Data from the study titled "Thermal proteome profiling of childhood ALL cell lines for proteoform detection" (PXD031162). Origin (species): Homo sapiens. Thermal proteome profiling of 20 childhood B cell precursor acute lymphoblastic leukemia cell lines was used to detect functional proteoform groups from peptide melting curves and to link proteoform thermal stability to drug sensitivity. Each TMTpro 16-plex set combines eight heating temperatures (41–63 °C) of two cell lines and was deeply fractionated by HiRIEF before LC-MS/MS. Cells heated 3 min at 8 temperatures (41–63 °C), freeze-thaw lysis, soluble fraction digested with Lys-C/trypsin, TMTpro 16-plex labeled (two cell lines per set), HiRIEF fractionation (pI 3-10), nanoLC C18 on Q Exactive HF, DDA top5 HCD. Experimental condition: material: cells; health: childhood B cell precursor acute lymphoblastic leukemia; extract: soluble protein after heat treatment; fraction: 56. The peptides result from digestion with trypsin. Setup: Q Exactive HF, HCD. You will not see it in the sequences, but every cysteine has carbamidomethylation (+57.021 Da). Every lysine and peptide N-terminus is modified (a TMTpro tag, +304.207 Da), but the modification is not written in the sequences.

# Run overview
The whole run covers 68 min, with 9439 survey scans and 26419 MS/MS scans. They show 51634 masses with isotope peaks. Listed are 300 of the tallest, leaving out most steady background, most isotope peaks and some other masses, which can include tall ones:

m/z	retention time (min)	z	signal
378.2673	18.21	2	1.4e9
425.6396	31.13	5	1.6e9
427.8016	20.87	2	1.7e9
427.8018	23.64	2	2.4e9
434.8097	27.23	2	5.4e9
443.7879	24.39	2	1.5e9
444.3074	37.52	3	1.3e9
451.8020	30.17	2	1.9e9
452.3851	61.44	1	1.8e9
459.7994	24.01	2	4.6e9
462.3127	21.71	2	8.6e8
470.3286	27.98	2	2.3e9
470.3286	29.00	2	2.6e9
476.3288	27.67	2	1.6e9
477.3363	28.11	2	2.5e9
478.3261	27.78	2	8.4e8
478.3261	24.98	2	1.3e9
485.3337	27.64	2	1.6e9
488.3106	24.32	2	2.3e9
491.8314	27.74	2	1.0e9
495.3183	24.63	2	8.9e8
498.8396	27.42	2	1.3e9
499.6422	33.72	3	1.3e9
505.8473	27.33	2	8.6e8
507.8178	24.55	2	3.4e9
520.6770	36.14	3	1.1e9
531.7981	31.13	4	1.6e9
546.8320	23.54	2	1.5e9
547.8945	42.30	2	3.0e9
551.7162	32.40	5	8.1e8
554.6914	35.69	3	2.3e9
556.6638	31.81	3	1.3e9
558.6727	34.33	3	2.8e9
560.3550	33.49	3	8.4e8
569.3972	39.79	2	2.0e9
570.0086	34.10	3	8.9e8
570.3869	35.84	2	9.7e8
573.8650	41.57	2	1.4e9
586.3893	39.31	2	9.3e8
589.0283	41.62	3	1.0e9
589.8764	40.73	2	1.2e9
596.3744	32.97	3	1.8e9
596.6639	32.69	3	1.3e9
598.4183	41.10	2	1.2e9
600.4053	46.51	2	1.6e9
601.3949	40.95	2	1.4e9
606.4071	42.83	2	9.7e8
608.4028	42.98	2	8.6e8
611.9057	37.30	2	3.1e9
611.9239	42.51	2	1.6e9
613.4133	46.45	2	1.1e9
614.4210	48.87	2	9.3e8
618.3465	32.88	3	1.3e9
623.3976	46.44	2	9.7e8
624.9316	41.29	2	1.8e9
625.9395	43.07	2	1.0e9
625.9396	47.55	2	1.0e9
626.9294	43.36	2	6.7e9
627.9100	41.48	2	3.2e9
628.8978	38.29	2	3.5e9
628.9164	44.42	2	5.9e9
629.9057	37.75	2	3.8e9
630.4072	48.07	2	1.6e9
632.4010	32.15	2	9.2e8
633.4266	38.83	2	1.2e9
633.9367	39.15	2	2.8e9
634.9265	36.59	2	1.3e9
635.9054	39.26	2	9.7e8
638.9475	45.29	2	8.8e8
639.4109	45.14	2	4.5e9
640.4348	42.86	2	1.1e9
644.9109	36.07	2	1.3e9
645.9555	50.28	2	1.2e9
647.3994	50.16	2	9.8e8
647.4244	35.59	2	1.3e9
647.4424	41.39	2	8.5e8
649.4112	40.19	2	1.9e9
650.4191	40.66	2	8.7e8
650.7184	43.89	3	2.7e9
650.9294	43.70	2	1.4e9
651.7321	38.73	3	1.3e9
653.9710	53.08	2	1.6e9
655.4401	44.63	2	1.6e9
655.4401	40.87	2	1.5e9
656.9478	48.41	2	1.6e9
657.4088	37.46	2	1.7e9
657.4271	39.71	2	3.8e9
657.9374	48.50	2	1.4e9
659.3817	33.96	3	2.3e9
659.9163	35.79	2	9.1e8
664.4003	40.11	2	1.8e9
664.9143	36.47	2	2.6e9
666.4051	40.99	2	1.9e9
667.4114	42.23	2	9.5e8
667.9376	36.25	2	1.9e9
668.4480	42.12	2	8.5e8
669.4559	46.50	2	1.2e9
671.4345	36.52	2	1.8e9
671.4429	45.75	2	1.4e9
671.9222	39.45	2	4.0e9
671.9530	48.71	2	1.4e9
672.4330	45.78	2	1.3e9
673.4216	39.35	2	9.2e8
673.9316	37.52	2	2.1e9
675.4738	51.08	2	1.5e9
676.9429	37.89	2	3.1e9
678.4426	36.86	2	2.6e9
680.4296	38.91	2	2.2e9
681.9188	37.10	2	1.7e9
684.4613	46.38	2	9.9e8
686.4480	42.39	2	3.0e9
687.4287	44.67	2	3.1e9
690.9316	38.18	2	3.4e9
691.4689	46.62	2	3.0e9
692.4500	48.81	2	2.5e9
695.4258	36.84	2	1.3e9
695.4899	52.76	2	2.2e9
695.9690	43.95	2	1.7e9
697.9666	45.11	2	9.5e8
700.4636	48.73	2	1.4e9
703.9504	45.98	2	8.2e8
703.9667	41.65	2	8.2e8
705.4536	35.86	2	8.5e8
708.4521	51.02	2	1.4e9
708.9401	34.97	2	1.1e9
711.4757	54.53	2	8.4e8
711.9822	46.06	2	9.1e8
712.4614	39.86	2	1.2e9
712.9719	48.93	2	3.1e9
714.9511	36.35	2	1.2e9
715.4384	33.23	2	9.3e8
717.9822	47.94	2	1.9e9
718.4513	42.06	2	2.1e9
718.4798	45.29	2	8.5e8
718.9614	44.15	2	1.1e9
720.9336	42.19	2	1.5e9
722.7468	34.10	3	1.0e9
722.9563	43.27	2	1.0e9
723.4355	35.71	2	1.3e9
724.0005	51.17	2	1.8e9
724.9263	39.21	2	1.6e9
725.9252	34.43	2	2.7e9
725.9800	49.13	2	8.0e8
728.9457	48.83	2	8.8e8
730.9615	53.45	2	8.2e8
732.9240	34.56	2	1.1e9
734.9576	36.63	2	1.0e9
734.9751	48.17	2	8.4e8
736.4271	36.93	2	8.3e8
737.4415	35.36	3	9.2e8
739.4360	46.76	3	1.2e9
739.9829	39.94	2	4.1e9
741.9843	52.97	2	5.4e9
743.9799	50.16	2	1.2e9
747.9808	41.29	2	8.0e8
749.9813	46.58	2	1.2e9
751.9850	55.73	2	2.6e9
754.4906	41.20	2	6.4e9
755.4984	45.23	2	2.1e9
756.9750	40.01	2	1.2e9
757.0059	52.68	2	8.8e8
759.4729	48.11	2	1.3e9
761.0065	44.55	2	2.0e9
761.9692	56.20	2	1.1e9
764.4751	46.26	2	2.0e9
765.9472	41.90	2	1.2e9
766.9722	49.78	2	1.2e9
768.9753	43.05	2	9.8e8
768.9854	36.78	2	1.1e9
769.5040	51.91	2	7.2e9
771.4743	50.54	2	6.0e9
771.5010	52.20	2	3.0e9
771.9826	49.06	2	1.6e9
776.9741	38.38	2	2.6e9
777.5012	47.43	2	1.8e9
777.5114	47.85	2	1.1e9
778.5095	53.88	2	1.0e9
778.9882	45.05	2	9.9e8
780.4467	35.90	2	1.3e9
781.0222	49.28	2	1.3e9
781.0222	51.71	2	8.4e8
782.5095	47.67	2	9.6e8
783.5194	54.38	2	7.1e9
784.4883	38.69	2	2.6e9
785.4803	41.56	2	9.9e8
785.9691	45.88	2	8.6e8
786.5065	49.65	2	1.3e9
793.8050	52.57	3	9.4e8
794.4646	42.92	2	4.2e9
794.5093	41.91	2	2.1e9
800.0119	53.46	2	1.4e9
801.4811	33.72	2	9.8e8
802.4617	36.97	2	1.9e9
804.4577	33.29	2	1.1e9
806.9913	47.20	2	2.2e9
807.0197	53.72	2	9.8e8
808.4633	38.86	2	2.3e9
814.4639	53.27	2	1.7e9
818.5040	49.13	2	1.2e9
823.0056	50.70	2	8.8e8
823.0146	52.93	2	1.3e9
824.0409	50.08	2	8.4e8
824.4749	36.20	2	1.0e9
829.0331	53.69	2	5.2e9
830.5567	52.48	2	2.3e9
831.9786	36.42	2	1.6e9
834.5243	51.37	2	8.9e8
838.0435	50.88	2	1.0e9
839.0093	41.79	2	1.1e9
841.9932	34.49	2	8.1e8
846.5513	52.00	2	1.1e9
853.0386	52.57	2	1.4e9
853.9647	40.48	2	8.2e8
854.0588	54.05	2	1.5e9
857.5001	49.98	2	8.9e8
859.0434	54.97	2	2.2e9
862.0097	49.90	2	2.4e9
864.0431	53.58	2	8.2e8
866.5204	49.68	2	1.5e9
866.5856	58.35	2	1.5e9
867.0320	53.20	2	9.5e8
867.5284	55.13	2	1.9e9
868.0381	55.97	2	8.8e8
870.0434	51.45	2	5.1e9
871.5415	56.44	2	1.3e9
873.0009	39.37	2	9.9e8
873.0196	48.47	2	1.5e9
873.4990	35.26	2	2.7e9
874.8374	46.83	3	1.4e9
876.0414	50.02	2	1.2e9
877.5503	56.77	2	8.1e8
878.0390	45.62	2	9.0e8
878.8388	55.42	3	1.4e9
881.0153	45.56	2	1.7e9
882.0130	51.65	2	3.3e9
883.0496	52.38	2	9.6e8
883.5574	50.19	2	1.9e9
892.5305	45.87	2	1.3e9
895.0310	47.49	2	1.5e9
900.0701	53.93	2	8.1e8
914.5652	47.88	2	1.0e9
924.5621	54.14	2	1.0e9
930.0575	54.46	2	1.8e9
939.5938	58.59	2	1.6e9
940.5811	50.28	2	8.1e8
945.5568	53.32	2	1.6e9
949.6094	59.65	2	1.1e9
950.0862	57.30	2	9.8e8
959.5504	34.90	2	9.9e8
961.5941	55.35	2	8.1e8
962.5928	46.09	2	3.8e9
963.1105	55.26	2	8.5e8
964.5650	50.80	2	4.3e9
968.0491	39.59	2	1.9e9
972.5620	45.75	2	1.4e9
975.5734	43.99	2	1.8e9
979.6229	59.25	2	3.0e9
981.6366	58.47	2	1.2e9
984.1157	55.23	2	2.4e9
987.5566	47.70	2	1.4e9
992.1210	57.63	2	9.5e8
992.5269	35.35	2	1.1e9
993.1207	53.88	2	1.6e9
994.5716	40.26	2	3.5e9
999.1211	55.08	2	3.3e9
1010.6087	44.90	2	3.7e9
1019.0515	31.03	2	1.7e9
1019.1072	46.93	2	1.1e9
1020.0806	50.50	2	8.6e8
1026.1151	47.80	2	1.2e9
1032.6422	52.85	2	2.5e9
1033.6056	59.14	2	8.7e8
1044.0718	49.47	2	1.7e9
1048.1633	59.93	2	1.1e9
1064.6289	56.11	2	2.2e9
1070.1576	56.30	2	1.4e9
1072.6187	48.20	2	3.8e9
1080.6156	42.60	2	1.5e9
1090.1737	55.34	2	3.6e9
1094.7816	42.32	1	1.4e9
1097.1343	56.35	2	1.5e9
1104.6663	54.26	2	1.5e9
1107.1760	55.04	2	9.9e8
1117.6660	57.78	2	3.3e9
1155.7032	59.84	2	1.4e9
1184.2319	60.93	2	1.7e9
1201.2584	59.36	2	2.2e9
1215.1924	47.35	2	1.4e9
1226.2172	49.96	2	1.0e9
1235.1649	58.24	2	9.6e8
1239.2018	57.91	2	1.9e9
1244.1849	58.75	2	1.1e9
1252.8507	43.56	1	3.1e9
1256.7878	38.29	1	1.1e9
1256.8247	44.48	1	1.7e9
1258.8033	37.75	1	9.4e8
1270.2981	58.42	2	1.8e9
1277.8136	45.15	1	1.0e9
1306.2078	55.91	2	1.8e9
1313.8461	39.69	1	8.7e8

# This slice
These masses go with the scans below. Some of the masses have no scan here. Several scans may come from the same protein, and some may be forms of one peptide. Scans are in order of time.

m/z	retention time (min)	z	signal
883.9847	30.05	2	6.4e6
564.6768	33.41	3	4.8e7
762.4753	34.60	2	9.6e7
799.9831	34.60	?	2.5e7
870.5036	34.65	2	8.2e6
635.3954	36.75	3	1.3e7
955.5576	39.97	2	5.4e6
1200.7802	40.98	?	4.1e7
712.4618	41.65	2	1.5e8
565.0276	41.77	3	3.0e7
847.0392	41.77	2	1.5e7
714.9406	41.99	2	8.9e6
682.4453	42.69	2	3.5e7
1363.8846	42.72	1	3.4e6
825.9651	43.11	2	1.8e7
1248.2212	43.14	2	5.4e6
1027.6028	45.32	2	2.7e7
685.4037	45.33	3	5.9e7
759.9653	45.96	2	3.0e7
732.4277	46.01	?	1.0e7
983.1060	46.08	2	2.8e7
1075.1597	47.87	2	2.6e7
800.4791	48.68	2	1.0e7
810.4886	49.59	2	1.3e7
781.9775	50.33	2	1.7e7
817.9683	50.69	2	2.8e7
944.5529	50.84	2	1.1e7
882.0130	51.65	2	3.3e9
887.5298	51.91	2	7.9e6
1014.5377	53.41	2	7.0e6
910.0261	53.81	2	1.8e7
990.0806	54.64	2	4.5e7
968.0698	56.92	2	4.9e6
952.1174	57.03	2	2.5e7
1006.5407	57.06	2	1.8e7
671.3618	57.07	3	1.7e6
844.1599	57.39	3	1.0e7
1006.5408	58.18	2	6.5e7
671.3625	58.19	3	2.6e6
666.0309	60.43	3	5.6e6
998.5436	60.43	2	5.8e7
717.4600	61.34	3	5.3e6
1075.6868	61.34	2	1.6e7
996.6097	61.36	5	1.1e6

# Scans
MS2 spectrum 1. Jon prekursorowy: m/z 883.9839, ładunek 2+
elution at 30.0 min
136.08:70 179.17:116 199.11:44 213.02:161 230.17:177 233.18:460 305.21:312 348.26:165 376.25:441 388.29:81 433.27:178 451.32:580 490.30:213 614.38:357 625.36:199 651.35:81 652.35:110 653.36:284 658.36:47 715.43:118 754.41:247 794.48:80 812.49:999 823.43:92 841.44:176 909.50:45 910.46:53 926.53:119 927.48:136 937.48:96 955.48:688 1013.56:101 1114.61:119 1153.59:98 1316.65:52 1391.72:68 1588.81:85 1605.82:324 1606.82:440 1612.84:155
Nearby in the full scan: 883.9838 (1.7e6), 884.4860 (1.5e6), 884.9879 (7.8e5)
Top hit: AGGYTSNPTYK
Match confidence: very strong, 99%
Peak annotations: y4 = 812.49 | b7 = 955.48 | y1 = 451.32 | b1 = 376.25 | y2 = 614.38 | whole tag = 305.21 | b4 = 653.36 | b5 = 754.41 | b3 = 490.30 | a4 = 625.36 | b2 = 433.27 | b6 = 841.44 | a1 = 348.26 | a7 = 927.48 | y5 = 926.53 | y7 = 1114.61 | y3 = 715.43 | y6 = 1013.56 | b9 = 1153.59 | b7-H2O = 937.48 | b6-H2O = 823.43 | y4-H2O = 794.48 | immonium Y = 136.08 | y10 = 1391.72 | b10 = 1316.65 | y5-NH3 = 909.50 | int. PT = 199.11

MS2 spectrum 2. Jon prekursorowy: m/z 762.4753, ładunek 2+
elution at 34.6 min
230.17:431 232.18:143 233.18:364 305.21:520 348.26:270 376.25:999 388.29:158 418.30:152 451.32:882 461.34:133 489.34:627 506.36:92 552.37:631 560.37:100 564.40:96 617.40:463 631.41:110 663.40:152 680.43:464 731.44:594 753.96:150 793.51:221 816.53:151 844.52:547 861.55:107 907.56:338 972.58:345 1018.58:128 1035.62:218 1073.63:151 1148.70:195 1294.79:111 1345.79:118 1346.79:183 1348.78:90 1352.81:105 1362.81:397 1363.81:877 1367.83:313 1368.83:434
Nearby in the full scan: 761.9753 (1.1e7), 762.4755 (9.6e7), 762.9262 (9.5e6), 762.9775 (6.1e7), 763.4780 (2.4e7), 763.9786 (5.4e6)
Top hit: LAAAAAATQK
Match confidence: weak, 55%
Lower-ranked matches: LAAAAAAQTK - weak, 45%
Peak annotations, taking the likeliest candidate: y1 = 451.32 | b2 = 489.34 | b7 = 844.52 | whole tag = 305.21 | y3 = 680.43 | y8 = 1035.62 | y3-NH3 = 663.40 | b1 = 418.30 | a7 = 816.53 | b9 = 1073.63 | parent-NH3^2 = 753.96 | a2 = 461.34 | y8-NH3 = 1018.58 | b4 = 631.41 | b3 = 560.37

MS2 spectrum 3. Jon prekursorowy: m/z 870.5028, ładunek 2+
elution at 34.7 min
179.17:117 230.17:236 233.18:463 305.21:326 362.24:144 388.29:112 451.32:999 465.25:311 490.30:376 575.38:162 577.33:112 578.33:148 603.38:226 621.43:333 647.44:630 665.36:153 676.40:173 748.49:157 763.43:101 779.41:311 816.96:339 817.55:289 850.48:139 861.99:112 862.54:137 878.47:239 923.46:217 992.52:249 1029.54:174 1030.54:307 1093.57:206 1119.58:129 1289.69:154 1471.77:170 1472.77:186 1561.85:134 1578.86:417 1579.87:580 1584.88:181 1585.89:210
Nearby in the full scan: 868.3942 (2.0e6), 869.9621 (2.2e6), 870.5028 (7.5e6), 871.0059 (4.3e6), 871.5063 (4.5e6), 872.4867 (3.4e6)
Top hit: GGTGVSCPVGIK
Match confidence: very strong, 99%
Peak annotations: y1 = 451.32 | y3 = 621.43 | whole tag = 305.21 | y5 = 817.55 | b7 = 923.46 | b5 = 676.40 | b11 = 1289.69 | b1 = 362.24 | b9 = 1119.58 | parent-NH3^2 = 861.99 | b4 = 577.33 | b6 = 763.43

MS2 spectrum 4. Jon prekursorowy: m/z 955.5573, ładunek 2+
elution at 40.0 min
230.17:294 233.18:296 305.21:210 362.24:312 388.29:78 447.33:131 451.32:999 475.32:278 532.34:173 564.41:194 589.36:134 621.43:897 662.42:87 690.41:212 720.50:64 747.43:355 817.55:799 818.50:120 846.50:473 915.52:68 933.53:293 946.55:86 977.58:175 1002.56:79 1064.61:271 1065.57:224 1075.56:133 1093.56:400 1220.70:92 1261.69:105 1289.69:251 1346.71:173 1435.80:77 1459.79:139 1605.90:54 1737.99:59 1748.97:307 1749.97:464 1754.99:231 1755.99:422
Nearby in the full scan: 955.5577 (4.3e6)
Compared with scan 3, the neutral mass is about 170.11 Da heavier. Recurring here: that scan's b1, y1, y3 and y5. Shifted by that mass: that scan's b4 to 747.43 (b6 here), b5 to 846.50 (b7 here), b6 to 933.53 (b8 here), b7 to 1093.56 (b9 here), b9 to 1289.69 (b11 here).
Top hit: GLGGTGVSCPVGIK
Match confidence: very strong, 99%
Peak annotations: y1 = 451.32 | y3 = 621.43 | y5 = 817.55 | b7 = 846.50 | b9 = 1093.56 | b6 = 747.43 | b1 = 362.24 | b8 = 933.53 | b2 = 475.32 | y7 = 1064.61 | b11 = 1289.69 | a9 = 1065.57 | b5 = 690.41 | whole tag = 305.21 | y2 = 564.41 | y6 = 977.58 | b3 = 532.34 | b12 = 1346.71 | b13 = 1459.79 | b4 = 589.36 | b9-H2O = 1075.56 | a2 = 447.33 | a7 = 818.50 | a11 = 1261.69 | y9 = 1220.70 | a5 = 662.42 | parent-H2O^2 = 946.55 | y12 = 1435.80 | b8-H2O = 915.52 | y4 = 720.50

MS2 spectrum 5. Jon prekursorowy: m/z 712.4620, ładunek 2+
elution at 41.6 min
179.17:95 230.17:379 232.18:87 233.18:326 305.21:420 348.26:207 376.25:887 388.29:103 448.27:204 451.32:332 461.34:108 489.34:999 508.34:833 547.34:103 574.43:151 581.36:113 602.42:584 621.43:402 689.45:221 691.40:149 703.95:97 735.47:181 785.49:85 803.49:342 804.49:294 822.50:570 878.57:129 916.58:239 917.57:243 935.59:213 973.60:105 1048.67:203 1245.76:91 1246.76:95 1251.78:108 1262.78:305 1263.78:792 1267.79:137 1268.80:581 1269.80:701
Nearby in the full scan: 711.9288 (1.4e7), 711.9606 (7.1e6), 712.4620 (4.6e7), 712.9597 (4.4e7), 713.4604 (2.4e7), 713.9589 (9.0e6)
Top hit: ALISNLGK
Match confidence: very strong, 99%
Peak annotations: b2 = 489.34 | b1 = 376.25 | y2 = 508.34 | b3 = 602.42 | y5 = 822.50 | whole tag = 305.21 | y3 = 621.43 | b5 = 803.49 | y1 = 451.32 | y5-H2O = 804.49 | y6-H2O = 917.57 | b6 = 916.58 | b4 = 689.45 | y6 = 935.59 | a1 = 348.26 | y7 = 1048.67 | y4 = 735.47 | a3 = 574.43 | a2 = 461.34 | b7 = 973.60 | parent-NH3^2 = 703.95 | b5-H2O = 785.49

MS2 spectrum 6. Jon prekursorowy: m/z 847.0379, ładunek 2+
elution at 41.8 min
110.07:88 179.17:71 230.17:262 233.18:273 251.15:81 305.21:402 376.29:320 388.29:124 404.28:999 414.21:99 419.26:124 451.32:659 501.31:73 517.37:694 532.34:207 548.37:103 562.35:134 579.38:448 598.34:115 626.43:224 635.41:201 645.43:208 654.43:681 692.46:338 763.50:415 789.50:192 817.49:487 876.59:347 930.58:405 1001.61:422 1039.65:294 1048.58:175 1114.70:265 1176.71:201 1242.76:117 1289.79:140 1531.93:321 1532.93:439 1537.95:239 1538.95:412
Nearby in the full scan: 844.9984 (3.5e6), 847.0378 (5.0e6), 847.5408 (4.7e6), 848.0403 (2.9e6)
Top hit: VLHYLAIQK
Match confidence: very strong, 99%
Peak annotations: b1 = 404.28 | b2 = 517.37 | b3 = 654.43 | y1 = 451.32 | b4 = 817.49 | y2 = 579.38 | b6 = 1001.61 | y4 = 763.50 | b5 = 930.58 | whole tag = 305.21 | y5 = 876.59 | y3 = 692.46 | a1 = 376.29 | y6 = 1039.65 | b7 = 1114.70 | a3 = 626.43 | y7 = 1176.71 | a4 = 789.50 | y8 = 1289.79 | y2-NH3 = 562.35 | b8 = 1242.76 | int. LHY = 414.21 | immonium H = 110.07 | int. LH = 251.15 | b6^2 = 501.31

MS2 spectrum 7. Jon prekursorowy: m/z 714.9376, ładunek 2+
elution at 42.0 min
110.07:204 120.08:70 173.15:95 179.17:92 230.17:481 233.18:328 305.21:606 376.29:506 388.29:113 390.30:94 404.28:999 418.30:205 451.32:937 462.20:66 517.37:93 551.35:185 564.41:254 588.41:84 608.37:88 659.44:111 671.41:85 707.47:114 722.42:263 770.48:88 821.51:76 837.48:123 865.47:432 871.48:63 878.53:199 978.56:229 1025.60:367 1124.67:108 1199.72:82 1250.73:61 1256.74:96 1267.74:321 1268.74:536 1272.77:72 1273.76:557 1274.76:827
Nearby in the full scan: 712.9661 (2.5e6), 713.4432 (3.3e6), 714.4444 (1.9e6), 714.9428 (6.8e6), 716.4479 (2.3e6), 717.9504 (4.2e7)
Top hit: VFGNE[Methyl]IK
Match confidence: strong, 90%
Peak annotations: b1 = 404.28 | y1 = 451.32 | whole tag = 305.21 | a1 = 376.29 | b5 = 865.47 | y6 = 1025.60 | b4 = 722.42 | y2 = 564.41 | b6 = 978.56 | y5 = 878.53 | b2 = 551.35 | a5 = 837.48 | y3 = 707.47 | b3 = 608.37 | y4 = 821.51 | immonium F = 120.08 | int. FGNE[Methyl] = 462.20

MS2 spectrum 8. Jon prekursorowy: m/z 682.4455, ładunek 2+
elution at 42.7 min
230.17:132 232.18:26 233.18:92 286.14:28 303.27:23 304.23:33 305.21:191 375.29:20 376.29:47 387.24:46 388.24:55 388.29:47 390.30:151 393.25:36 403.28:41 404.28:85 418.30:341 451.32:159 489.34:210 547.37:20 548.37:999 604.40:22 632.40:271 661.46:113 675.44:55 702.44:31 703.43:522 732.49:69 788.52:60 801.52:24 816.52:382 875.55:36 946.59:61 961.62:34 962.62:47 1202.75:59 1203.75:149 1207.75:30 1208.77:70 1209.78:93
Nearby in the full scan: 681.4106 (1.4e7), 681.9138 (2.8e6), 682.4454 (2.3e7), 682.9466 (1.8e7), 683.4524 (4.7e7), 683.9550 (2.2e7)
Top hit: LAE[Methyl]ALPK
Match confidence: strong, 90%
Peak annotations: y2 = 548.37 | b4 = 703.43 | b5 = 816.52 | b1 = 418.30 | b3 = 632.40 | b2 = 489.34 | whole tag = 305.21 | y1 = 451.32 | a1 = 390.30 | y3 = 661.46 | y4 = 732.49 | y6 = 946.59 | a5 = 788.52 | a4 = 675.44 | y5 = 875.55 | int. AE[Methyl]A = 286.14 | a3 = 604.40

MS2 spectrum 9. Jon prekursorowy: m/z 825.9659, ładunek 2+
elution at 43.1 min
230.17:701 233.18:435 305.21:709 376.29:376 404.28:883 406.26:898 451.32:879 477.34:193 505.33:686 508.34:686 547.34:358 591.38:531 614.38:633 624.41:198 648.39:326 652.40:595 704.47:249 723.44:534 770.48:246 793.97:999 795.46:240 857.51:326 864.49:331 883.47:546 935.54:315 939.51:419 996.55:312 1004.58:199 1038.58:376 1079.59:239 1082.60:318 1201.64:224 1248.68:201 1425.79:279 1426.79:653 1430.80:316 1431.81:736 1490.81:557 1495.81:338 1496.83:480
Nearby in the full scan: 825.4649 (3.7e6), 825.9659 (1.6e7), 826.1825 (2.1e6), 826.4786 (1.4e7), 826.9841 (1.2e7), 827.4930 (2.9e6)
Top hit: TVFACLM[Oxidation]GK
Match confidence: very strong, 99%
Peak annotations: parent-CH4SO^2 = 793.97 | b1 = 406.26 | y1 = 451.32 | whole tag = 305.21 | b2 = 505.33 | y2 = 508.34 | b3 = 652.40 | b5 = 883.47 | b4 = 723.44 | y3-CH4SO = 591.38 | y5-CH4SO = 864.49 | y7-CH4SO = 1082.60 | y6-CH4SO = 935.54 | b6 = 996.55 | y4-CH4SO = 704.47 | b7-CH4SO = 1079.59 | a3 = 624.41 | a2 = 477.34

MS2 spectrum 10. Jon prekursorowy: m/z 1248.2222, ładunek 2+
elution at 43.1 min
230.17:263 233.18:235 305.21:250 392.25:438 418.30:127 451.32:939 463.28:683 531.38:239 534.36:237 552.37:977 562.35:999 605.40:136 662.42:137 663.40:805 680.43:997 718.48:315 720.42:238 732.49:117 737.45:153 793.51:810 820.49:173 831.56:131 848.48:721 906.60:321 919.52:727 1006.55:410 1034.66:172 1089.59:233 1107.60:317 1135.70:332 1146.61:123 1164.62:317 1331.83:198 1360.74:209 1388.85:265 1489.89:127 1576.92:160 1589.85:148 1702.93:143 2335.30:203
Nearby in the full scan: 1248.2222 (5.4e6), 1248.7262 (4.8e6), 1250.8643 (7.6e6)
Top hit: SAVTGQASTGPVTQIIQTK
Match confidence: very strong, 99%
Peak annotations: b3 = 562.35 | y3 = 680.43 | y2 = 552.37 | y1 = 451.32 | y4 = 793.51 | b4 = 663.40 | b7 = 919.52 | b6 = 848.48 | b2 = 463.28 | b1 = 392.25 | b8 = 1006.55 | y7 = 1135.70 | y5 = 906.60 | b9 = 1107.60 | b10 = 1164.62 | y10 = 1388.85 | whole tag = 305.21 | b5 = 720.42 | a3 = 534.36 | b9-H2O = 1089.59 | b12 = 1360.74 | y9 = 1331.83 | a6 = 820.49 | y6 = 1034.66 | y12 = 1576.92 | b14 = 1589.85 | b15 = 1702.93 | y3-H2O = 662.42 | y11 = 1489.89 | b10-H2O = 1146.61

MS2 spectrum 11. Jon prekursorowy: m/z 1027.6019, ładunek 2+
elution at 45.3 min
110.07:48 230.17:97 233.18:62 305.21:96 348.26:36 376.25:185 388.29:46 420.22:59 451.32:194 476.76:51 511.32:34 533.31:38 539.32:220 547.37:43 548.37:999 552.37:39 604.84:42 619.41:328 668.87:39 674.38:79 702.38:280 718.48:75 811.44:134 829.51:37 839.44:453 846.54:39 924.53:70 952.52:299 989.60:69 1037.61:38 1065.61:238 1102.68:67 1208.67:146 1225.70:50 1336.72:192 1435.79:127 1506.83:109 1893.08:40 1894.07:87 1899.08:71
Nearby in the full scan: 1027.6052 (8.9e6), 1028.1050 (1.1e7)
Top hit: AYYHLLE[Methyl]QVAPK
Match confidence: strong, 90%
Peak annotations: y2 = 548.37 | b4 = 839.44 | y3 = 619.41 | b5 = 952.52 | b3 = 702.38 | b6 = 1065.61 | b2 = 539.32 | y1 = 451.32 | b8 = 1336.72 | b1 = 376.25 | b7 = 1208.67 | a4 = 811.44 | b9 = 1435.79 | b10 = 1506.83 | whole tag = 305.21 | a3 = 674.38 | y4 = 718.48 | a5 = 924.53 | y6 = 989.60 | y7 = 1102.68 | immonium H = 110.07 | b7^2 = 604.84 | b8^2 = 668.87 | y5 = 846.54 | b6^2 = 533.31 | a6 = 1037.61 | y5-NH3 = 829.51 | a1 = 348.26 | a2 = 511.32

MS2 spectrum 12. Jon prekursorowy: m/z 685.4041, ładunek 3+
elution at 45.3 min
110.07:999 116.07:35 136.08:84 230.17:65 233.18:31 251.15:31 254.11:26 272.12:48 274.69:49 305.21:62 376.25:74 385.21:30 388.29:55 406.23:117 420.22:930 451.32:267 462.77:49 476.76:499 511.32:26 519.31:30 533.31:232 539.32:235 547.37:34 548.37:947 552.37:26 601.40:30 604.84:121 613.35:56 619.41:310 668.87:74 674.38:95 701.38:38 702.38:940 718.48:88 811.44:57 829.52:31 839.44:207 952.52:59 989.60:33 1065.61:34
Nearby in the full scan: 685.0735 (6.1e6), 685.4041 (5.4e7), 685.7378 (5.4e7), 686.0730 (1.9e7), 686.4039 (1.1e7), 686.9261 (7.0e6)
The same neutral mass as scan 11, at another charge and at about the same time. The peaks in common include that scan's b6^2, b7^2, b8^2, y1, y2, y3, y4 and y6.
Top hit: AYYHLLE[Methyl]QVAPK
Match confidence: strong, 90%
Peak annotations: immonium H = 110.07 | y2 = 548.37 | b3 = 702.38 | b4^2 = 420.22 | b5^2 = 476.76 | y3 = 619.41 | y1 = 451.32 | b2 = 539.32 | b6^2 = 533.31 | b4 = 839.44 | b7^2 = 604.84 | a3 = 674.38 | y4 = 718.48 | immonium Y = 136.08 | b1 = 376.25 | b8^2 = 668.87 | whole tag = 305.21 | b5 = 952.52 | a4 = 811.44 | y2^2 = 274.69 | int. E[Methyl]Q = 272.12 | b6 = 1065.61 | y6 = 989.60 | int. HL = 251.15 | y5-NH3 = 829.52 | y3-H2O = 601.40 | int. LE[Methyl]Q = 385.21 | int. E[Methyl]Q-H2O = 254.11 | a2 = 511.32

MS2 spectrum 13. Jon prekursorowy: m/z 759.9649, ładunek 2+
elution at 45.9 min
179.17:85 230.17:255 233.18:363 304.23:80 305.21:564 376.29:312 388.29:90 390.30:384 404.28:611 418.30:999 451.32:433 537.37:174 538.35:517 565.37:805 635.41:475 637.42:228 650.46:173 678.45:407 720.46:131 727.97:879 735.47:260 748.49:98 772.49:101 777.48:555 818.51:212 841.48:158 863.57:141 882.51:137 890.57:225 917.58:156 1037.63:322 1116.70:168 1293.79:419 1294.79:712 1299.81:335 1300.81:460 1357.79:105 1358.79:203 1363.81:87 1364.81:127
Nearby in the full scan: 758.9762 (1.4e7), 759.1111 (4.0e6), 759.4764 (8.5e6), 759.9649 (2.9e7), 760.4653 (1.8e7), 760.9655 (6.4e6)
Top hit: LFIGM[Oxidation]VSK
Match confidence: very strong, 99%
Peak annotations: b1 = 418.30 | parent-CH4SO^2 = 727.97 | b2 = 565.37 | whole tag = 305.21 | y5-CH4SO = 777.48 | y2 = 538.35 | y1 = 451.32 | b3 = 678.45 | a1 = 390.30 | y7-CH4SO = 1037.63 | b4 = 735.47 | y3 = 637.42 | y6-CH4SO = 890.57 | b5-CH4SO = 818.51 | a2 = 537.37 | a3 = 650.46 | y5 = 841.48 | b6-CH4SO = 917.58 | b5 = 882.51 | y4-CH4SO = 720.46

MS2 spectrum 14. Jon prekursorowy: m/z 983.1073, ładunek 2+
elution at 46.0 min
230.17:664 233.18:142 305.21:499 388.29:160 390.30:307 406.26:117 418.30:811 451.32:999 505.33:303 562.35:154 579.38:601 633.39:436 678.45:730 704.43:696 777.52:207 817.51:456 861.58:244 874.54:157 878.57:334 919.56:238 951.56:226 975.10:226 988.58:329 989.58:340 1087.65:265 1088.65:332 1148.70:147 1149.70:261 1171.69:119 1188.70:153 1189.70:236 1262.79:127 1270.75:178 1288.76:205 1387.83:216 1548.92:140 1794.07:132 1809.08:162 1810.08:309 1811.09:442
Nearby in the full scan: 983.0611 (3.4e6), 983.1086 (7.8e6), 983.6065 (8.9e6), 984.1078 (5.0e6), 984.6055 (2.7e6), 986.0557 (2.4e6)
Top hit: LSQALGNVTVVQK
Match confidence: very strong, 99%
Peak annotations: y1 = 451.32 | b1 = 418.30 | y3 = 678.45 | b4 = 704.43 | y2 = 579.38 | whole tag = 305.21 | b5 = 817.51 | b3 = 633.39 | b7 M+1 = 989.58 | y5 = 878.57 | b8 M+1 = 1088.65 | b7 = 988.58 | a1 = 390.30 | b2 = 505.33 | b8 = 1087.65 | y4 = 777.52 | b6 = 874.54 | y2-NH3 = 562.35 | b9 = 1188.70 | y8 = 1148.70

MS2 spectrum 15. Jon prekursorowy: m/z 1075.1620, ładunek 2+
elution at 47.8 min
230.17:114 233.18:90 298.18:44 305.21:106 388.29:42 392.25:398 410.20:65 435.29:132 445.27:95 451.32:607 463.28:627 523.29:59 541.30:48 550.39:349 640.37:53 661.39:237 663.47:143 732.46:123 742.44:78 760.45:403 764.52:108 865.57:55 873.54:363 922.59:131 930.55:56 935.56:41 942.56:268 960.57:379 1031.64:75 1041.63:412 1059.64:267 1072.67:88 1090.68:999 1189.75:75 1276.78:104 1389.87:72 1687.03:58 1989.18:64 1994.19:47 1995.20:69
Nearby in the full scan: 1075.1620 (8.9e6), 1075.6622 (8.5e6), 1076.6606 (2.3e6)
Top hit: SAPTVLSVPAGTTIVK
Match confidence: very strong, 99%
Peak annotations: y8 = 1090.68 | b2 = 463.28 | y1 = 451.32 | b8-H2O = 1041.63 | b5 = 760.45 | b1 = 392.25 | b7 = 960.57 | b6 = 873.54 | y2 = 550.39 | b7-H2O = 942.56 | b8 = 1059.64 | b4 = 661.39 | y3 = 663.47 | a2 = 435.29 | y6 = 922.59 | a5 = 732.46 | y4 = 764.52 | whole tag = 305.21 | y10 = 1276.78 | b2-H2O = 445.27 | y8-H2O = 1072.67 | b5-H2O = 742.44 | a8 = 1031.64 | y9 = 1189.75 | y11 = 1389.87 | y14 = 1687.03 | y5 = 865.57 | int. PAGTTI = 541.30 | int. PTV = 298.18

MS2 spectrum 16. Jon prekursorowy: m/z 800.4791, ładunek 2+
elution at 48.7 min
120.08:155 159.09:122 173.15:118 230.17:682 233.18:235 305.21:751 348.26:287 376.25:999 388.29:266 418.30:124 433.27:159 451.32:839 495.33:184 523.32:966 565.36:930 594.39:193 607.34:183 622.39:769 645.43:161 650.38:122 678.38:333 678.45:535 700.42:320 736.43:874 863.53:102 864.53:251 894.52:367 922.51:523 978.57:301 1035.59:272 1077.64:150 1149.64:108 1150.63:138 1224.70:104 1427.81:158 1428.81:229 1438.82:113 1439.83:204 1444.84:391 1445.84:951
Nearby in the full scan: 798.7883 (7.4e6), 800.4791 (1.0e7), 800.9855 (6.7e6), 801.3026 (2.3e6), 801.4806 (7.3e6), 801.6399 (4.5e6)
Top hit: AFVNWINK
Match confidence: very strong, 99%
Peak annotations: b1 = 376.25 | b2 = 523.32 | y2 = 565.36 | b4 = 736.43 | y1 = 451.32 | b3 = 622.39 | whole tag = 305.21 | y3 = 678.45 | b5 = 922.51 | a5 = 894.52 | y5 = 978.57 | a1 = 348.26 | b6 = 1035.59 | y4 = 864.53 | a3 = 594.39 | a2 = 495.33 | immonium F = 120.08 | y6 = 1077.64 | immonium W = 159.09 | b7 = 1149.64 | y7 = 1224.70

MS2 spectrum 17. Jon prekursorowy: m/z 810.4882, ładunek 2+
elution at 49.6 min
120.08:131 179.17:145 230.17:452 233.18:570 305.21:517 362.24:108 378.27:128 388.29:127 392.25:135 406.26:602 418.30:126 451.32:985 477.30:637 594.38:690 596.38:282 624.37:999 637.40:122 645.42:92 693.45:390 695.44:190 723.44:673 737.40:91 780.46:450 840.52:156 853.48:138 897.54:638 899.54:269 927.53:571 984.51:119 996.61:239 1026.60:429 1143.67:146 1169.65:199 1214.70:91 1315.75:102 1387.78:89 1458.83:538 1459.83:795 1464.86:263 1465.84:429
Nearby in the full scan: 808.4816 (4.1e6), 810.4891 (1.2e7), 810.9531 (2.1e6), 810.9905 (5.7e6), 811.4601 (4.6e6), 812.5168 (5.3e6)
Top hit: TAFVGFVE[Methyl]K
Match confidence: strong, 90%
Peak annotations: b3 = 624.37 | y1 = 451.32 | y2 = 594.38 | b4 = 723.44 | y5 = 897.54 | b2 = 477.30 | b1 = 406.26 | b6 = 927.53 | whole tag = 305.21 | b5 = 780.46 | b7 = 1026.60 | y3 = 693.45 | a3 = 596.38 | a6 = 899.54 | y6 = 996.61 | b8 = 1169.65 | a4 = 695.44 | y4 = 840.52 | y7 = 1143.67 | immonium F = 120.08 | a1 = 378.27

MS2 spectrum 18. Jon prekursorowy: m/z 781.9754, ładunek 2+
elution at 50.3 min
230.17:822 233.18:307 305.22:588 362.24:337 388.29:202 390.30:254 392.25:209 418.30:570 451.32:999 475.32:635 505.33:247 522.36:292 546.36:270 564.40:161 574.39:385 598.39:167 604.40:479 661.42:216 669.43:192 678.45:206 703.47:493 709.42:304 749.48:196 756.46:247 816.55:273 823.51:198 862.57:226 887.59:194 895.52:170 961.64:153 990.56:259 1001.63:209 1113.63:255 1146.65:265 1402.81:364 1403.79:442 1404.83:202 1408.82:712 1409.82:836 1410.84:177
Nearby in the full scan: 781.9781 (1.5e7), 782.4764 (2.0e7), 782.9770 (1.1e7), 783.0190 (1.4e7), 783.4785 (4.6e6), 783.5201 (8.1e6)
Top hit: GIAYIE[Methyl]FK
Match confidence: strong, 85%
Lower-ranked matches: something else - very weak, 15%
Peak annotations: y1 = 451.32 | b2 = 475.32 | whole tag = 305.22 | b1 = 362.24 | b4 = 709.42 | b3 = 546.36 | y2 = 598.39

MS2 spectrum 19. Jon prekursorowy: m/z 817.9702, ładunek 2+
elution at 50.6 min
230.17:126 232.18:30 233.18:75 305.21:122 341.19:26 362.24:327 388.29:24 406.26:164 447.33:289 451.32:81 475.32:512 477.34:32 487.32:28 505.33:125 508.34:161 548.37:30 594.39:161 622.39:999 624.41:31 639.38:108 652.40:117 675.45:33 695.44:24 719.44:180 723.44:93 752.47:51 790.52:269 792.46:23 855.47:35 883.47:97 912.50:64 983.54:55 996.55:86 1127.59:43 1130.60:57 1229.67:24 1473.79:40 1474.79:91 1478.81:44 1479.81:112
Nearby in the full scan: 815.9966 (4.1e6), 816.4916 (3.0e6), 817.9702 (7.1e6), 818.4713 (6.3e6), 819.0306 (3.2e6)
Compared with scan 9, this peptide measures about 15.99 Da lighter. The peaks in common include scan 9's b1, b2, b3, b4, b5, b6, y1 and y2.
Top hit: TVFACLMGK
Match confidence: very strong, 99%
Peak annotations: b1 = 406.26 | y2 = 508.34 | b2 = 505.33 | whole tag = 305.21 | b3 = 652.40 | y3 = 639.38 | b5 = 883.47 | b4 = 723.44 | b6 = 996.55 | y1 = 451.32 | y5 = 912.50 | y7 = 1130.60 | y6 = 983.54 | y4 = 752.47 | b7 = 1127.59 | a5 = 855.47 | a2 = 477.34 | a3 = 624.41 | b2-H2O = 487.32 | a4 = 695.44 | y8 = 1229.67

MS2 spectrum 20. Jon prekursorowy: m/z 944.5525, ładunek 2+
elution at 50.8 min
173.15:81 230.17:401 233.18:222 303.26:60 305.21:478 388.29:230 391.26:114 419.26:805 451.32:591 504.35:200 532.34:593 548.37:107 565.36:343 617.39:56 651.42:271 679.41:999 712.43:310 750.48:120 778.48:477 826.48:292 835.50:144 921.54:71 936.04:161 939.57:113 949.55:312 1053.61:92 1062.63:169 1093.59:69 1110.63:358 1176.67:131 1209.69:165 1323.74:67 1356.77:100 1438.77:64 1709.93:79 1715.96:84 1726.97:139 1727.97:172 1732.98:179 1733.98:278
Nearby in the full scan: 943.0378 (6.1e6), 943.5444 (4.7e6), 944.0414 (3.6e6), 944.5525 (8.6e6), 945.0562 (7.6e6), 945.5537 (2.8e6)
Top hit: NLFVGNLNFNK
Match confidence: very strong, 99%
Peak annotations: b3 = 679.41 | b1 = 419.26 | b2 = 532.34 | y1 = 451.32 | whole tag = 305.21 | b4 = 778.48 | y7 = 1110.63 | y2 = 565.36 | b6 = 949.55 | y3 = 712.43 | y4 = 826.48 | a3 = 651.42 | a2 = 504.35 | b7 = 1062.63 | y8 = 1209.69 | parent-NH3^2 = 936.04 | b5 = 835.50 | b8 = 1176.67 | a4 = 750.48 | a1 = 391.26 | y5 = 939.57 | y9 = 1356.77 | y6 = 1053.61 | a6 = 921.54 | y7-NH3 = 1093.59 | b9 = 1323.74

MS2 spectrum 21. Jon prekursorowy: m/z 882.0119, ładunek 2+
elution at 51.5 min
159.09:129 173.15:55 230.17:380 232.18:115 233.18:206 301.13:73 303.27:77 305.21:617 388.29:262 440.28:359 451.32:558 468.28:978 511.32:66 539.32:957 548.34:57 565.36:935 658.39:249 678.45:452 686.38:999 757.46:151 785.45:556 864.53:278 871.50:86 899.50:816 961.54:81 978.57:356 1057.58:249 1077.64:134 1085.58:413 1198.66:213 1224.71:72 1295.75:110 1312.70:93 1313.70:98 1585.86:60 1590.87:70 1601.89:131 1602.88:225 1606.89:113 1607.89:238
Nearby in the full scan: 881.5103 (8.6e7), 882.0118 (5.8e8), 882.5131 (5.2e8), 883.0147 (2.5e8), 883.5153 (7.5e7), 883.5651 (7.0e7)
Against scan 16, the neutral mass is about 163.07 Da heavier. The peaks in common include that scan's y1, y2, y3, y4, y5, y6 and y7. Moved by the same mass: that scan's b1 to 539.32 (b2 here), b2 to 686.38 (b3 here), b3 to 785.45 (b4 here), b4 to 899.50 (b5 here), b5 to 1085.58 (b6 here).
Top hit: YAFVNWINK
Match confidence: very strong, 99%
Peak annotations: b3 = 686.38 | b1 = 468.28 | b2 = 539.32 | y2 = 565.36 | b5 = 899.50 | whole tag = 305.21 | y1 = 451.32 | b4 = 785.45 | y3 = 678.45 | b6 = 1085.58 | a1 = 440.28 | y5 = 978.57 | y4 = 864.53 | a3 = 658.39 | a6 = 1057.58 | b7 = 1198.66 | a4 = 757.46 | y6 = 1077.64 | immonium W = 159.09 | y8 = 1295.75 | b8 M+1 = 1313.70 | b8 = 1312.70 | a5 = 871.50 | y5-NH3 = 961.54 | int. NW = 301.13 | y7 = 1224.71 | a2 = 511.32 | y2-NH3 = 548.34

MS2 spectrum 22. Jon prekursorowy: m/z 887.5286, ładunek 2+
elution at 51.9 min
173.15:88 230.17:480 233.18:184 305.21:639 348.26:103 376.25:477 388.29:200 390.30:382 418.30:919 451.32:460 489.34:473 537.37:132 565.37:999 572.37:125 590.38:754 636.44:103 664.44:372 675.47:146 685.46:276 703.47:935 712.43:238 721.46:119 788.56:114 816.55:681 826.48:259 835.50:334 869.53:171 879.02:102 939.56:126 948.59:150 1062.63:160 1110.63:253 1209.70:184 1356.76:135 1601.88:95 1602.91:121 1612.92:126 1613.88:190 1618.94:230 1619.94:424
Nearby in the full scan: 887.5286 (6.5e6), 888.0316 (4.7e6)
Relative to scan 20, the neutral mass is about 114.05 Da lighter. The peaks in common include that scan's y1, y3, y4, y5, y7 and y9. Shifted by that mass: that scan's b2 to 418.30 (b1 here), b3 to 565.37 (b2 here), b4 to 664.44 (b3 here), b5 to 721.46 (b4 here), b6 to 835.50 (b5 here).
Top hit: LFVGNLNFNK
Match confidence: very strong, 99%
Peak annotations: b2 = 565.37 | b1 = 418.30 | whole tag = 305.21 | y1 = 451.32 | a1 = 390.30 | b3 = 664.44 | b5 = 835.50 | y4 = 826.48 | y7 = 1110.63 | y3 = 712.43 | b8 = 1209.70 | b7 = 1062.63 | b6 = 948.59 | y9 = 1356.76 | a2 = 537.37 | y5 = 939.56 | b4 = 721.46 | a3 = 636.44 | parent-NH3^2 = 879.02

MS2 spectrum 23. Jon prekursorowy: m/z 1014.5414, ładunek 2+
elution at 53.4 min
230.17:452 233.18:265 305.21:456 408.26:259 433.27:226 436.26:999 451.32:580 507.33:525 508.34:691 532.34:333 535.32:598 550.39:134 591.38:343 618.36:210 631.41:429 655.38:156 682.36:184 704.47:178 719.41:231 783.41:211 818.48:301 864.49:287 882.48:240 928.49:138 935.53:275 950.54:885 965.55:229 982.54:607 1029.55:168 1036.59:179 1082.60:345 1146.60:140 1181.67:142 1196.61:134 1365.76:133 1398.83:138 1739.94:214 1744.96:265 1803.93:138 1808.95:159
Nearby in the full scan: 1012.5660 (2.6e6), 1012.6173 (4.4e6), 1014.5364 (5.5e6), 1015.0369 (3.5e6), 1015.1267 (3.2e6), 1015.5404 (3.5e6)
Relative to scan 9, this peptide measures about 377.15 Da heavier. The peaks in common include scan 9's y1 and y2. Shifted by that mass: scan 9's b1 to 783.41 (b4 here), b2 to 882.48 (b5 here), b3 to 1029.55 (b6 here).
Top hit: MVM[Oxidation]TVFACLM[Oxidation]GK
Match confidence: very strong, 99%
Peak annotations: b1 = 436.26 | y2 = 508.34 | parent-CH4SO^2 = 982.54 | b2 = 535.32 | y1 = 451.32 | a2 = 507.33 | whole tag = 305.21 | y7-CH4SO = 1082.60 | y3-CH4SO = 591.38 | b5-CH4SO = 818.48 | y5-CH4SO = 864.49 | y6-CH4SO = 935.53 | a1 = 408.26 | b5 = 882.48 | b4-CH4SO = 719.41 | b6-CH4SO = 965.55 | b4 = 783.41 | b3-CH4SO = 618.36 | b3 = 682.36 | b7-CH4SO = 1036.59 | y4-CH4SO = 704.47 | b6 = 1029.55 | y3 = 655.38 | y8-CH4SO = 1181.67 | y7 = 1146.60 | y5 = 928.49 | b8-CH4SO = 1196.61

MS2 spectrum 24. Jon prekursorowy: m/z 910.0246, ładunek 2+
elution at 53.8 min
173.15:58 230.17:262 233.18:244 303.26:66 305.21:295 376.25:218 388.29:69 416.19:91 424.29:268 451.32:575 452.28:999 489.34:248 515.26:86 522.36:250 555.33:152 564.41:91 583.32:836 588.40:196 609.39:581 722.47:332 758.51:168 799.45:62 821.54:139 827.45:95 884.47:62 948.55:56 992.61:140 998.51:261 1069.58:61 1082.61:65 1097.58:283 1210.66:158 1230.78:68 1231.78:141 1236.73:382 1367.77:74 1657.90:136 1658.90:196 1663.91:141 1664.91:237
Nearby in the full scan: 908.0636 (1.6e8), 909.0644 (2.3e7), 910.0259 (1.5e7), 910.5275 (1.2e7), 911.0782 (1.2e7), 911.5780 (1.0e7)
Top hit: FMPFGNVISAK
Match confidence: very strong, 99%
Peak annotations: b1 = 452.28 | b2 = 583.32 | y3 = 609.39 | y1 = 451.32 | y9 = 1236.73 | y4 = 722.47 | whole tag = 305.21 | b7 = 1097.58 | a1 = 424.29 | b6 = 998.51 | y2 = 522.36 | b8 = 1210.66 | a2 = 555.33 | y7 = 992.61 | y5 = 821.54 | b4 = 827.45 | int. PFGN = 416.19 | int. PFGNV = 515.26 | y10 = 1367.77 | b5 = 884.47 | a4 = 799.45 | a7 = 1069.58

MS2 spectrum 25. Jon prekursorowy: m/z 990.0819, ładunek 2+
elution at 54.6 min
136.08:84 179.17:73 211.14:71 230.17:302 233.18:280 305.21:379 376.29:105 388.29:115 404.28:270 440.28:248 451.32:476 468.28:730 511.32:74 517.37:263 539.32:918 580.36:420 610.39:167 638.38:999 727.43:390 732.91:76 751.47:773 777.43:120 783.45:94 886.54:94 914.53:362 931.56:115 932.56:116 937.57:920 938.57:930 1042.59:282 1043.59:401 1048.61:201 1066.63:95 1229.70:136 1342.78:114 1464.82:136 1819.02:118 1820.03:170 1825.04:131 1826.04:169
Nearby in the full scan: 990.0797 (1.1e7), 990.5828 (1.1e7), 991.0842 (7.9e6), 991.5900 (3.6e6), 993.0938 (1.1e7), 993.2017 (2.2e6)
Top hit: unassigned

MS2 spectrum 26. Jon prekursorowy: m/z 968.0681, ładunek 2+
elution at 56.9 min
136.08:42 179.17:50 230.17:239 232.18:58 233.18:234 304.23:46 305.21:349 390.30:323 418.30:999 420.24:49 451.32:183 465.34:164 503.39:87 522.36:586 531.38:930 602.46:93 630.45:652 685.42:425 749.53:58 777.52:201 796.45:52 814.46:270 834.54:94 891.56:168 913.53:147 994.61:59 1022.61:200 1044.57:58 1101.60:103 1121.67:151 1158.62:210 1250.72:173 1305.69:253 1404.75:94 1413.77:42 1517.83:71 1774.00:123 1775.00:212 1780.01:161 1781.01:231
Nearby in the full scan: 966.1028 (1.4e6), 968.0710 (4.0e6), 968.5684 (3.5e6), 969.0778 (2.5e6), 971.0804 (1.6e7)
Top hit: none found

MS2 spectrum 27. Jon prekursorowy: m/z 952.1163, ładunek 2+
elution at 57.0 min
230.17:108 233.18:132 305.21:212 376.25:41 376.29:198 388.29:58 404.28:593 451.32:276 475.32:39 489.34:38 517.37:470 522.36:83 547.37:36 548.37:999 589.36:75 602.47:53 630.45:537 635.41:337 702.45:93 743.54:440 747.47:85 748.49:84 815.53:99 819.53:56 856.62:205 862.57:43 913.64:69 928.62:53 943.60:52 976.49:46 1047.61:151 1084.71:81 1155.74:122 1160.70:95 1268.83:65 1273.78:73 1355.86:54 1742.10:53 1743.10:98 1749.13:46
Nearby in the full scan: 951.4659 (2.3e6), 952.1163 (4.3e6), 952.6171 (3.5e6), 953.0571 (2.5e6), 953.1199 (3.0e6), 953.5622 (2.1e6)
Top hit: VLILLGGNALSPK
Match confidence: very strong, 99%
Peak annotations: y2 = 548.37 | b1 = 404.28 | b3 = 630.45 | b2 = 517.37 | b4 = 743.54 | y3 = 635.41 | y1 = 451.32 | whole tag = 305.21 | b5 = 856.62 | a1 = 376.29 | y8 = 1047.61 | b9 = 1155.74 | y9 = 1160.70 | y4 = 748.49 | b8 = 1084.71 | y10 = 1273.78 | b6 = 913.64 | b10 = 1268.83 | y5 = 819.53 | b11 = 1355.86 | parent-NH3^2 = 943.60
Probable co-eluting peptide: VANLLLCMYAK (2+, m/z 952.56): b2 = 475.32 | y2 = 522.36 | b3 = 589.36 | b4 = 702.45 | b5 = 815.53 | b6 = 928.62 | y5 = 976.49

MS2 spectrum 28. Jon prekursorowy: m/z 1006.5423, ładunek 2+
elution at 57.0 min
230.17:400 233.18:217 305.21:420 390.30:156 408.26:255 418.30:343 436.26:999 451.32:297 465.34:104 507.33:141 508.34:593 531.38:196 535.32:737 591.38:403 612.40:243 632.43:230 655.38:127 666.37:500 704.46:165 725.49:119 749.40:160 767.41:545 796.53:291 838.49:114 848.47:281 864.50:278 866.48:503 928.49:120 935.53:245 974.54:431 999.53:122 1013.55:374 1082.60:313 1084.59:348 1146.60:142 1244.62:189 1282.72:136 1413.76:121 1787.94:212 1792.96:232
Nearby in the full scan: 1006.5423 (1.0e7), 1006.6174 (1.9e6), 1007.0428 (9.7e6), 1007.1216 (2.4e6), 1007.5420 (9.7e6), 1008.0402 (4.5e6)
Against scan 23, this peptide measures about 16.00 Da lighter. Recurring here: that scan's b1, b2, y1, y2, y3, y5 and y7. Shifted by that mass: scan 23's b3 to 666.37, b4 to 767.41, b5 to 866.48, b6 to 1013.55.
Top hit: MVMTVFACLM[Oxidation]GK
Match confidence: very strong, 99%
Peak annotations: b1 = 436.26 | b2 = 535.32 | y2 = 508.34 | b4 = 767.41 | b5 = 866.48 | b3 = 666.37 | parent-CH4SO^2 = 974.54 | whole tag = 305.21 | y3-CH4SO = 591.38 | b6 = 1013.55 | b7 = 1084.59 | y7-CH4SO = 1082.60 | y1 = 451.32 | b5-H2O = 848.47 | y5-CH4SO = 864.50 | a1 = 408.26 | y6-CH4SO = 935.53 | b8 = 1244.62 | y4-CH4SO = 704.46 | b4-H2O = 749.40 | y7 = 1146.60 | a2 = 507.33 | y9-CH4SO = 1282.72 | y3 = 655.38 | y6 = 999.53 | y10-CH4SO = 1413.76 | y5 = 928.49 | a5 = 838.49

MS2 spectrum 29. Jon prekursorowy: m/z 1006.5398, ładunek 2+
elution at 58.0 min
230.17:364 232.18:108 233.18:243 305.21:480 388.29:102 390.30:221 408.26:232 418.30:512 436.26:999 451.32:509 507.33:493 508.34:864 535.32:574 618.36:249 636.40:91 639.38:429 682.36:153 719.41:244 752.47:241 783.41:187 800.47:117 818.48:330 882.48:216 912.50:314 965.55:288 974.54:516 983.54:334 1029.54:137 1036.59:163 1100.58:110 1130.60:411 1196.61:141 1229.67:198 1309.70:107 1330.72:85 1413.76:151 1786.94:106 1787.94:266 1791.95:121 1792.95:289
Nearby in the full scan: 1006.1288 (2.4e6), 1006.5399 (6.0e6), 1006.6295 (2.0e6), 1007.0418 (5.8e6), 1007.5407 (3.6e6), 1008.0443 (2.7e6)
The same precursor as scan 28. A modification may sit on another residue here, which would move the fragments between the two sites. The peaks in common include that scan's b1, b2, y1 and y2.
Top hit: MVM[Oxidation]TVFACLMGK
Match confidence: very strong, 99%
Peak annotations: b1 = 436.26 | y2 = 508.34 | b2 = 535.32 | parent-CH4SO^2 = 974.54 | y1 = 451.32 | a2 = 507.33 | whole tag = 305.21 | y3 = 639.38 | y7 = 1130.60 | y6 = 983.54 | b5-CH4SO = 818.48 | y5 = 912.50 | b6-CH4SO = 965.55 | b3-CH4SO = 618.36 | b4-CH4SO = 719.41 | y4 = 752.47 | a1 = 408.26 | b5 = 882.48 | y8 = 1229.67 | b4 = 783.41 | b7-CH4SO = 1036.59 | b3 = 682.36 | y10-CH4SO = 1413.76 | b8-CH4SO = 1196.61 | b6 = 1029.54 | b7 = 1100.58 | b9-CH4SO = 1309.70 | y9 = 1330.72

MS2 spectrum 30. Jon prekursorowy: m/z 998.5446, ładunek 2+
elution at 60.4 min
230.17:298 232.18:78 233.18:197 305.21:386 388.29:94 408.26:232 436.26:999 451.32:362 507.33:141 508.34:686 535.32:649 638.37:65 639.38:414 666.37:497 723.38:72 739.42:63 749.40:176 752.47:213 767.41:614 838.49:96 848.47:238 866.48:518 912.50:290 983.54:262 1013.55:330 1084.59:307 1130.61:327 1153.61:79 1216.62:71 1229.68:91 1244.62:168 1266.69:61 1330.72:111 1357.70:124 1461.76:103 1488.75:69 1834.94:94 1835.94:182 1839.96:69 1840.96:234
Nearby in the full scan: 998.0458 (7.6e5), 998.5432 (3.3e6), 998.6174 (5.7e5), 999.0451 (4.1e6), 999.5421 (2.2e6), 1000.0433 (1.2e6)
Against scan 29, the neutral mass is about 15.99 Da lighter. Recurring here: scan 29's y2, y3, y4, y5, y6, y7, y8 and y9. Moved by the same mass: scan 29's b3 to 666.37, b4 to 767.41, b5 to 866.48, b6 to 1013.55, b7 to 1084.59.
Top hit: MVMTVFACLMGK
Match confidence: very strong, 99%
Peak annotations: b1 = 436.26 | y2 = 508.34 | b2 = 535.32 | b4 = 767.41 | b5 = 866.48 | b3 = 666.37 | y3 = 639.38 | whole tag = 305.21 | y1 = 451.32 | b6 = 1013.55 | y7 = 1130.61 | b7 = 1084.59 | y5 = 912.50 | y6 = 983.54 | b5-H2O = 848.47 | a1 = 408.26 | y4 = 752.47 | b4-H2O = 749.40 | b8 = 1244.62 | a2 = 507.33 | b9 = 1357.70 | y9 = 1330.72 | y10 = 1461.76 | a5 = 838.49 | y8 = 1229.68 | a8 = 1216.62 | b10 = 1488.75 | a3 = 638.37 | a4 = 739.42

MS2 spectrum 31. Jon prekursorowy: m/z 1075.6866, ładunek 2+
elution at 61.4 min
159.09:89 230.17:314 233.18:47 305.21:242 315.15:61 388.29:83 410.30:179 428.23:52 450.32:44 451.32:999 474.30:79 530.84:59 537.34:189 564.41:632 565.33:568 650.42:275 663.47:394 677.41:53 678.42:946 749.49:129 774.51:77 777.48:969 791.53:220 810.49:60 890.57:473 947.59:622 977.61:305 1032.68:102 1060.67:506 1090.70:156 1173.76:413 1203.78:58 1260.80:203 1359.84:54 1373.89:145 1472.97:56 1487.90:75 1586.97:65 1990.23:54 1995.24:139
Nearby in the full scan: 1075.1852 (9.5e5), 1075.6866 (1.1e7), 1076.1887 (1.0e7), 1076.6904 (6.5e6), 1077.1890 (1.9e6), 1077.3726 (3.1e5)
Top hit: PYLVLGLLWQVIK
Match confidence: very strong, 99%
Peak annotations: y1 = 451.32 | b4 = 777.48 | b3 = 678.42 | y2 = 564.41 | b6 = 947.59 | b2 = 565.33 | b7 = 1060.67 | b5 = 890.57 | b8 = 1173.76 | y3 = 663.47 | y5 = 977.61 | a3 = 650.42 | whole tag = 305.21 | y4 = 791.53 | y8 = 1260.80 | a2 = 537.34 | y6 = 1090.70 | y9 = 1373.89 | a4 = 749.49 | a7 = 1032.68 | immonium W = 159.09 | y4-NH3 = 774.51 | b10 = 1487.90 | b11 = 1586.97 | int. WQ = 315.15 | y7 = 1203.78 | y10 = 1472.97 | b9 = 1359.84 | int. LWQ = 428.23

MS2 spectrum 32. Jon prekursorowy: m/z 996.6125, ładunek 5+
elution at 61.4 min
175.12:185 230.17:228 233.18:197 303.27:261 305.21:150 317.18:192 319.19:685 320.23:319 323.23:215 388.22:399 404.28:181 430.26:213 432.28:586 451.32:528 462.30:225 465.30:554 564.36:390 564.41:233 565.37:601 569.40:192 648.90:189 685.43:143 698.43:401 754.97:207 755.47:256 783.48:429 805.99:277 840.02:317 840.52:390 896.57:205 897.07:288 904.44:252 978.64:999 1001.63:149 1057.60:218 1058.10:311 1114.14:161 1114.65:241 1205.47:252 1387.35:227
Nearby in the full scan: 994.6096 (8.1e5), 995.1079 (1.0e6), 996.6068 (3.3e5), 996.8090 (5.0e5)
Top hit: EGKPYLVLGLLWQVIKIGLFADIELSRNEALIALLR as its M+2 isotope
Match confidence: strong, 90%
Peak annotations: b9^2 = 783.48 | b7^2 = 698.43 | b10^2 M+1 = 840.52 | b10^2 = 840.02 | y19^2 M+1 = 1058.10 | b11^2 M+1 = 897.07 | y14^2 = 805.99 | b8^2 M+1 = 755.47 | y20^2 M+1 = 1114.65 | b3^2 = 462.30 | y19^2 = 1057.60 | b8^2 = 754.97 | b11^2 = 896.57 | b6^2 = 648.90 | y1 = 175.12 | y20^2 = 1114.14 | whole tag = 305.21

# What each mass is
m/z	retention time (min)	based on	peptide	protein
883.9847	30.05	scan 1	AGGYTSNPTYK	MSRA
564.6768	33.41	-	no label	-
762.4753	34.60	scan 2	LAAAAAATQK (uncertain)	HCFC1, if the peptide is right
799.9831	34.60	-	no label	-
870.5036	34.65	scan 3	GGTGVSCPVGIK	MSRA
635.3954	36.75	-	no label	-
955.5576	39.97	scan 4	GLGGTGVSCPVGIK	MSRA
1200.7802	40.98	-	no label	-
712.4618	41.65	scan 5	ALISNLGK	HCFC1
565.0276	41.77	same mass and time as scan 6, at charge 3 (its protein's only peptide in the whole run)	VLHYLAIQK	RAB3GAP1 (rests on one peptide)
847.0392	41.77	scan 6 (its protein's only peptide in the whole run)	VLHYLAIQK	RAB3GAP1 (rests on one peptide)
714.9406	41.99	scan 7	VFGNE[Methyl]IK	NCL
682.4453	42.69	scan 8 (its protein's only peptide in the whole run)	LAE[Methyl]ALPK	BTF3 (rests on one peptide)
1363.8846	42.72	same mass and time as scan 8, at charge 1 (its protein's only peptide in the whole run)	LAE[Methyl]ALPK	BTF3 (rests on one peptide)
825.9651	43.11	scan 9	TVFACLM[Oxidation]GK	LCP1 (or a close relative)
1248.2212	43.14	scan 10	SAVTGQASTGPVTQIIQTK	HCFC1
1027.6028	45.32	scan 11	AYYHLLE[Methyl]QVAPK	LCP1
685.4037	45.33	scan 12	AYYHLLE[Methyl]QVAPK	LCP1
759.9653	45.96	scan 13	LFIGM[Oxidation]VSK	CELF2
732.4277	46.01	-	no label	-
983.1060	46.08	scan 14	LSQALGNVTVVQK	NAXD
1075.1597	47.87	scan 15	SAPTVLSVPAGTTIVK	HCFC1
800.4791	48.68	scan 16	AFVNWINK	LCP1 (or a close relative)
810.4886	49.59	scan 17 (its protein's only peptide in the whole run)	TAFVGFVE[Methyl]K	EBF1 (rests on one peptide)
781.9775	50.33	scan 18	GIAYIE[Methyl]FK	NCL
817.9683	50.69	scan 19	TVFACLMGK	LCP1 (or a close relative)
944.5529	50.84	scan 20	NLFVGNLNFNK	NCL
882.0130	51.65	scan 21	YAFVNWINK	LCP1 (or a close relative)
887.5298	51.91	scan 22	LFVGNLNFNK	NCL
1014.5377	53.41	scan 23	MVM[Oxidation]TVFACLM[Oxidation]GK	LCP1 (or a close relative)
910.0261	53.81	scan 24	FMPFGNVISAK	CELF2
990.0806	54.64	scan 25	no label	-
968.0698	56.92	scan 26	no label	-
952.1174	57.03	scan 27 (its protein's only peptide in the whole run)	VLILLGGNALSPK	MAD2L1BP (rests on one peptide)
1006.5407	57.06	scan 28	MVMTVFACLM[Oxidation]GK	LCP1 (or a close relative)
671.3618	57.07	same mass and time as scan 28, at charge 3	MVMTVFACLM[Oxidation]GK	LCP1 (or a close relative)
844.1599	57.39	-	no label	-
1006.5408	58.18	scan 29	MVM[Oxidation]TVFACLMGK	LCP1 (or a close relative)
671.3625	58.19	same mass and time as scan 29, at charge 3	MVM[Oxidation]TVFACLMGK	LCP1 (or a close relative)
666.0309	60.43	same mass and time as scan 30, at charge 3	MVMTVFACLMGK	LCP1 (or a close relative)
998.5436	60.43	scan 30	MVMTVFACLMGK	LCP1 (or a close relative)
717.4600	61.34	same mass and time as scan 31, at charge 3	PYLVLGLLWQVIK	LCP1
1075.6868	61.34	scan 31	PYLVLGLLWQVIK	LCP1
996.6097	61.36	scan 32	EGKPYLVLGLLWQVIKIGLFADIELSRNEALIALLR as its M+2 isotope	LCP1

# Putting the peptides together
- Scans 1, 3 and 4: 3 peptides of Mitochondrial peptide methionine sulfoxide reductase (MSRA, Q9UJ68). These scans cover residues 96-106 and 221-234 of its 235 residues.
- Scans 5, 10 and 15: 3 peptides of Host cell factor 1 (HCFC1, P51610). These scans cover residues 563-578, 675-682 and 695-713 of its 2035 residues. Scan 2 may belong here too.
- Scans 7, 18, 20 and 22: 4 peptides of Nucleolin (NCL, P19338). These scans cover residues 308-318, 371-377 and 430-437 of its 710 residues.
- Scans 9, 11, 12, 16, 19, 21, 23, 28, 29, 30, 31 and 32: 7 peptides of Plastin-2 (LCP1, P13796). These scans cover residues 124-132, 218-253, 298-309 and 611-622 of its 627 residues. 4 of the peptides could also come from a close relative.
- Scans 13 and 24: 2 peptides of CUGBP Elav-like family member 2 (CELF2, O95319). These scans cover residues 134-141 and 443-453 of its 508 residues.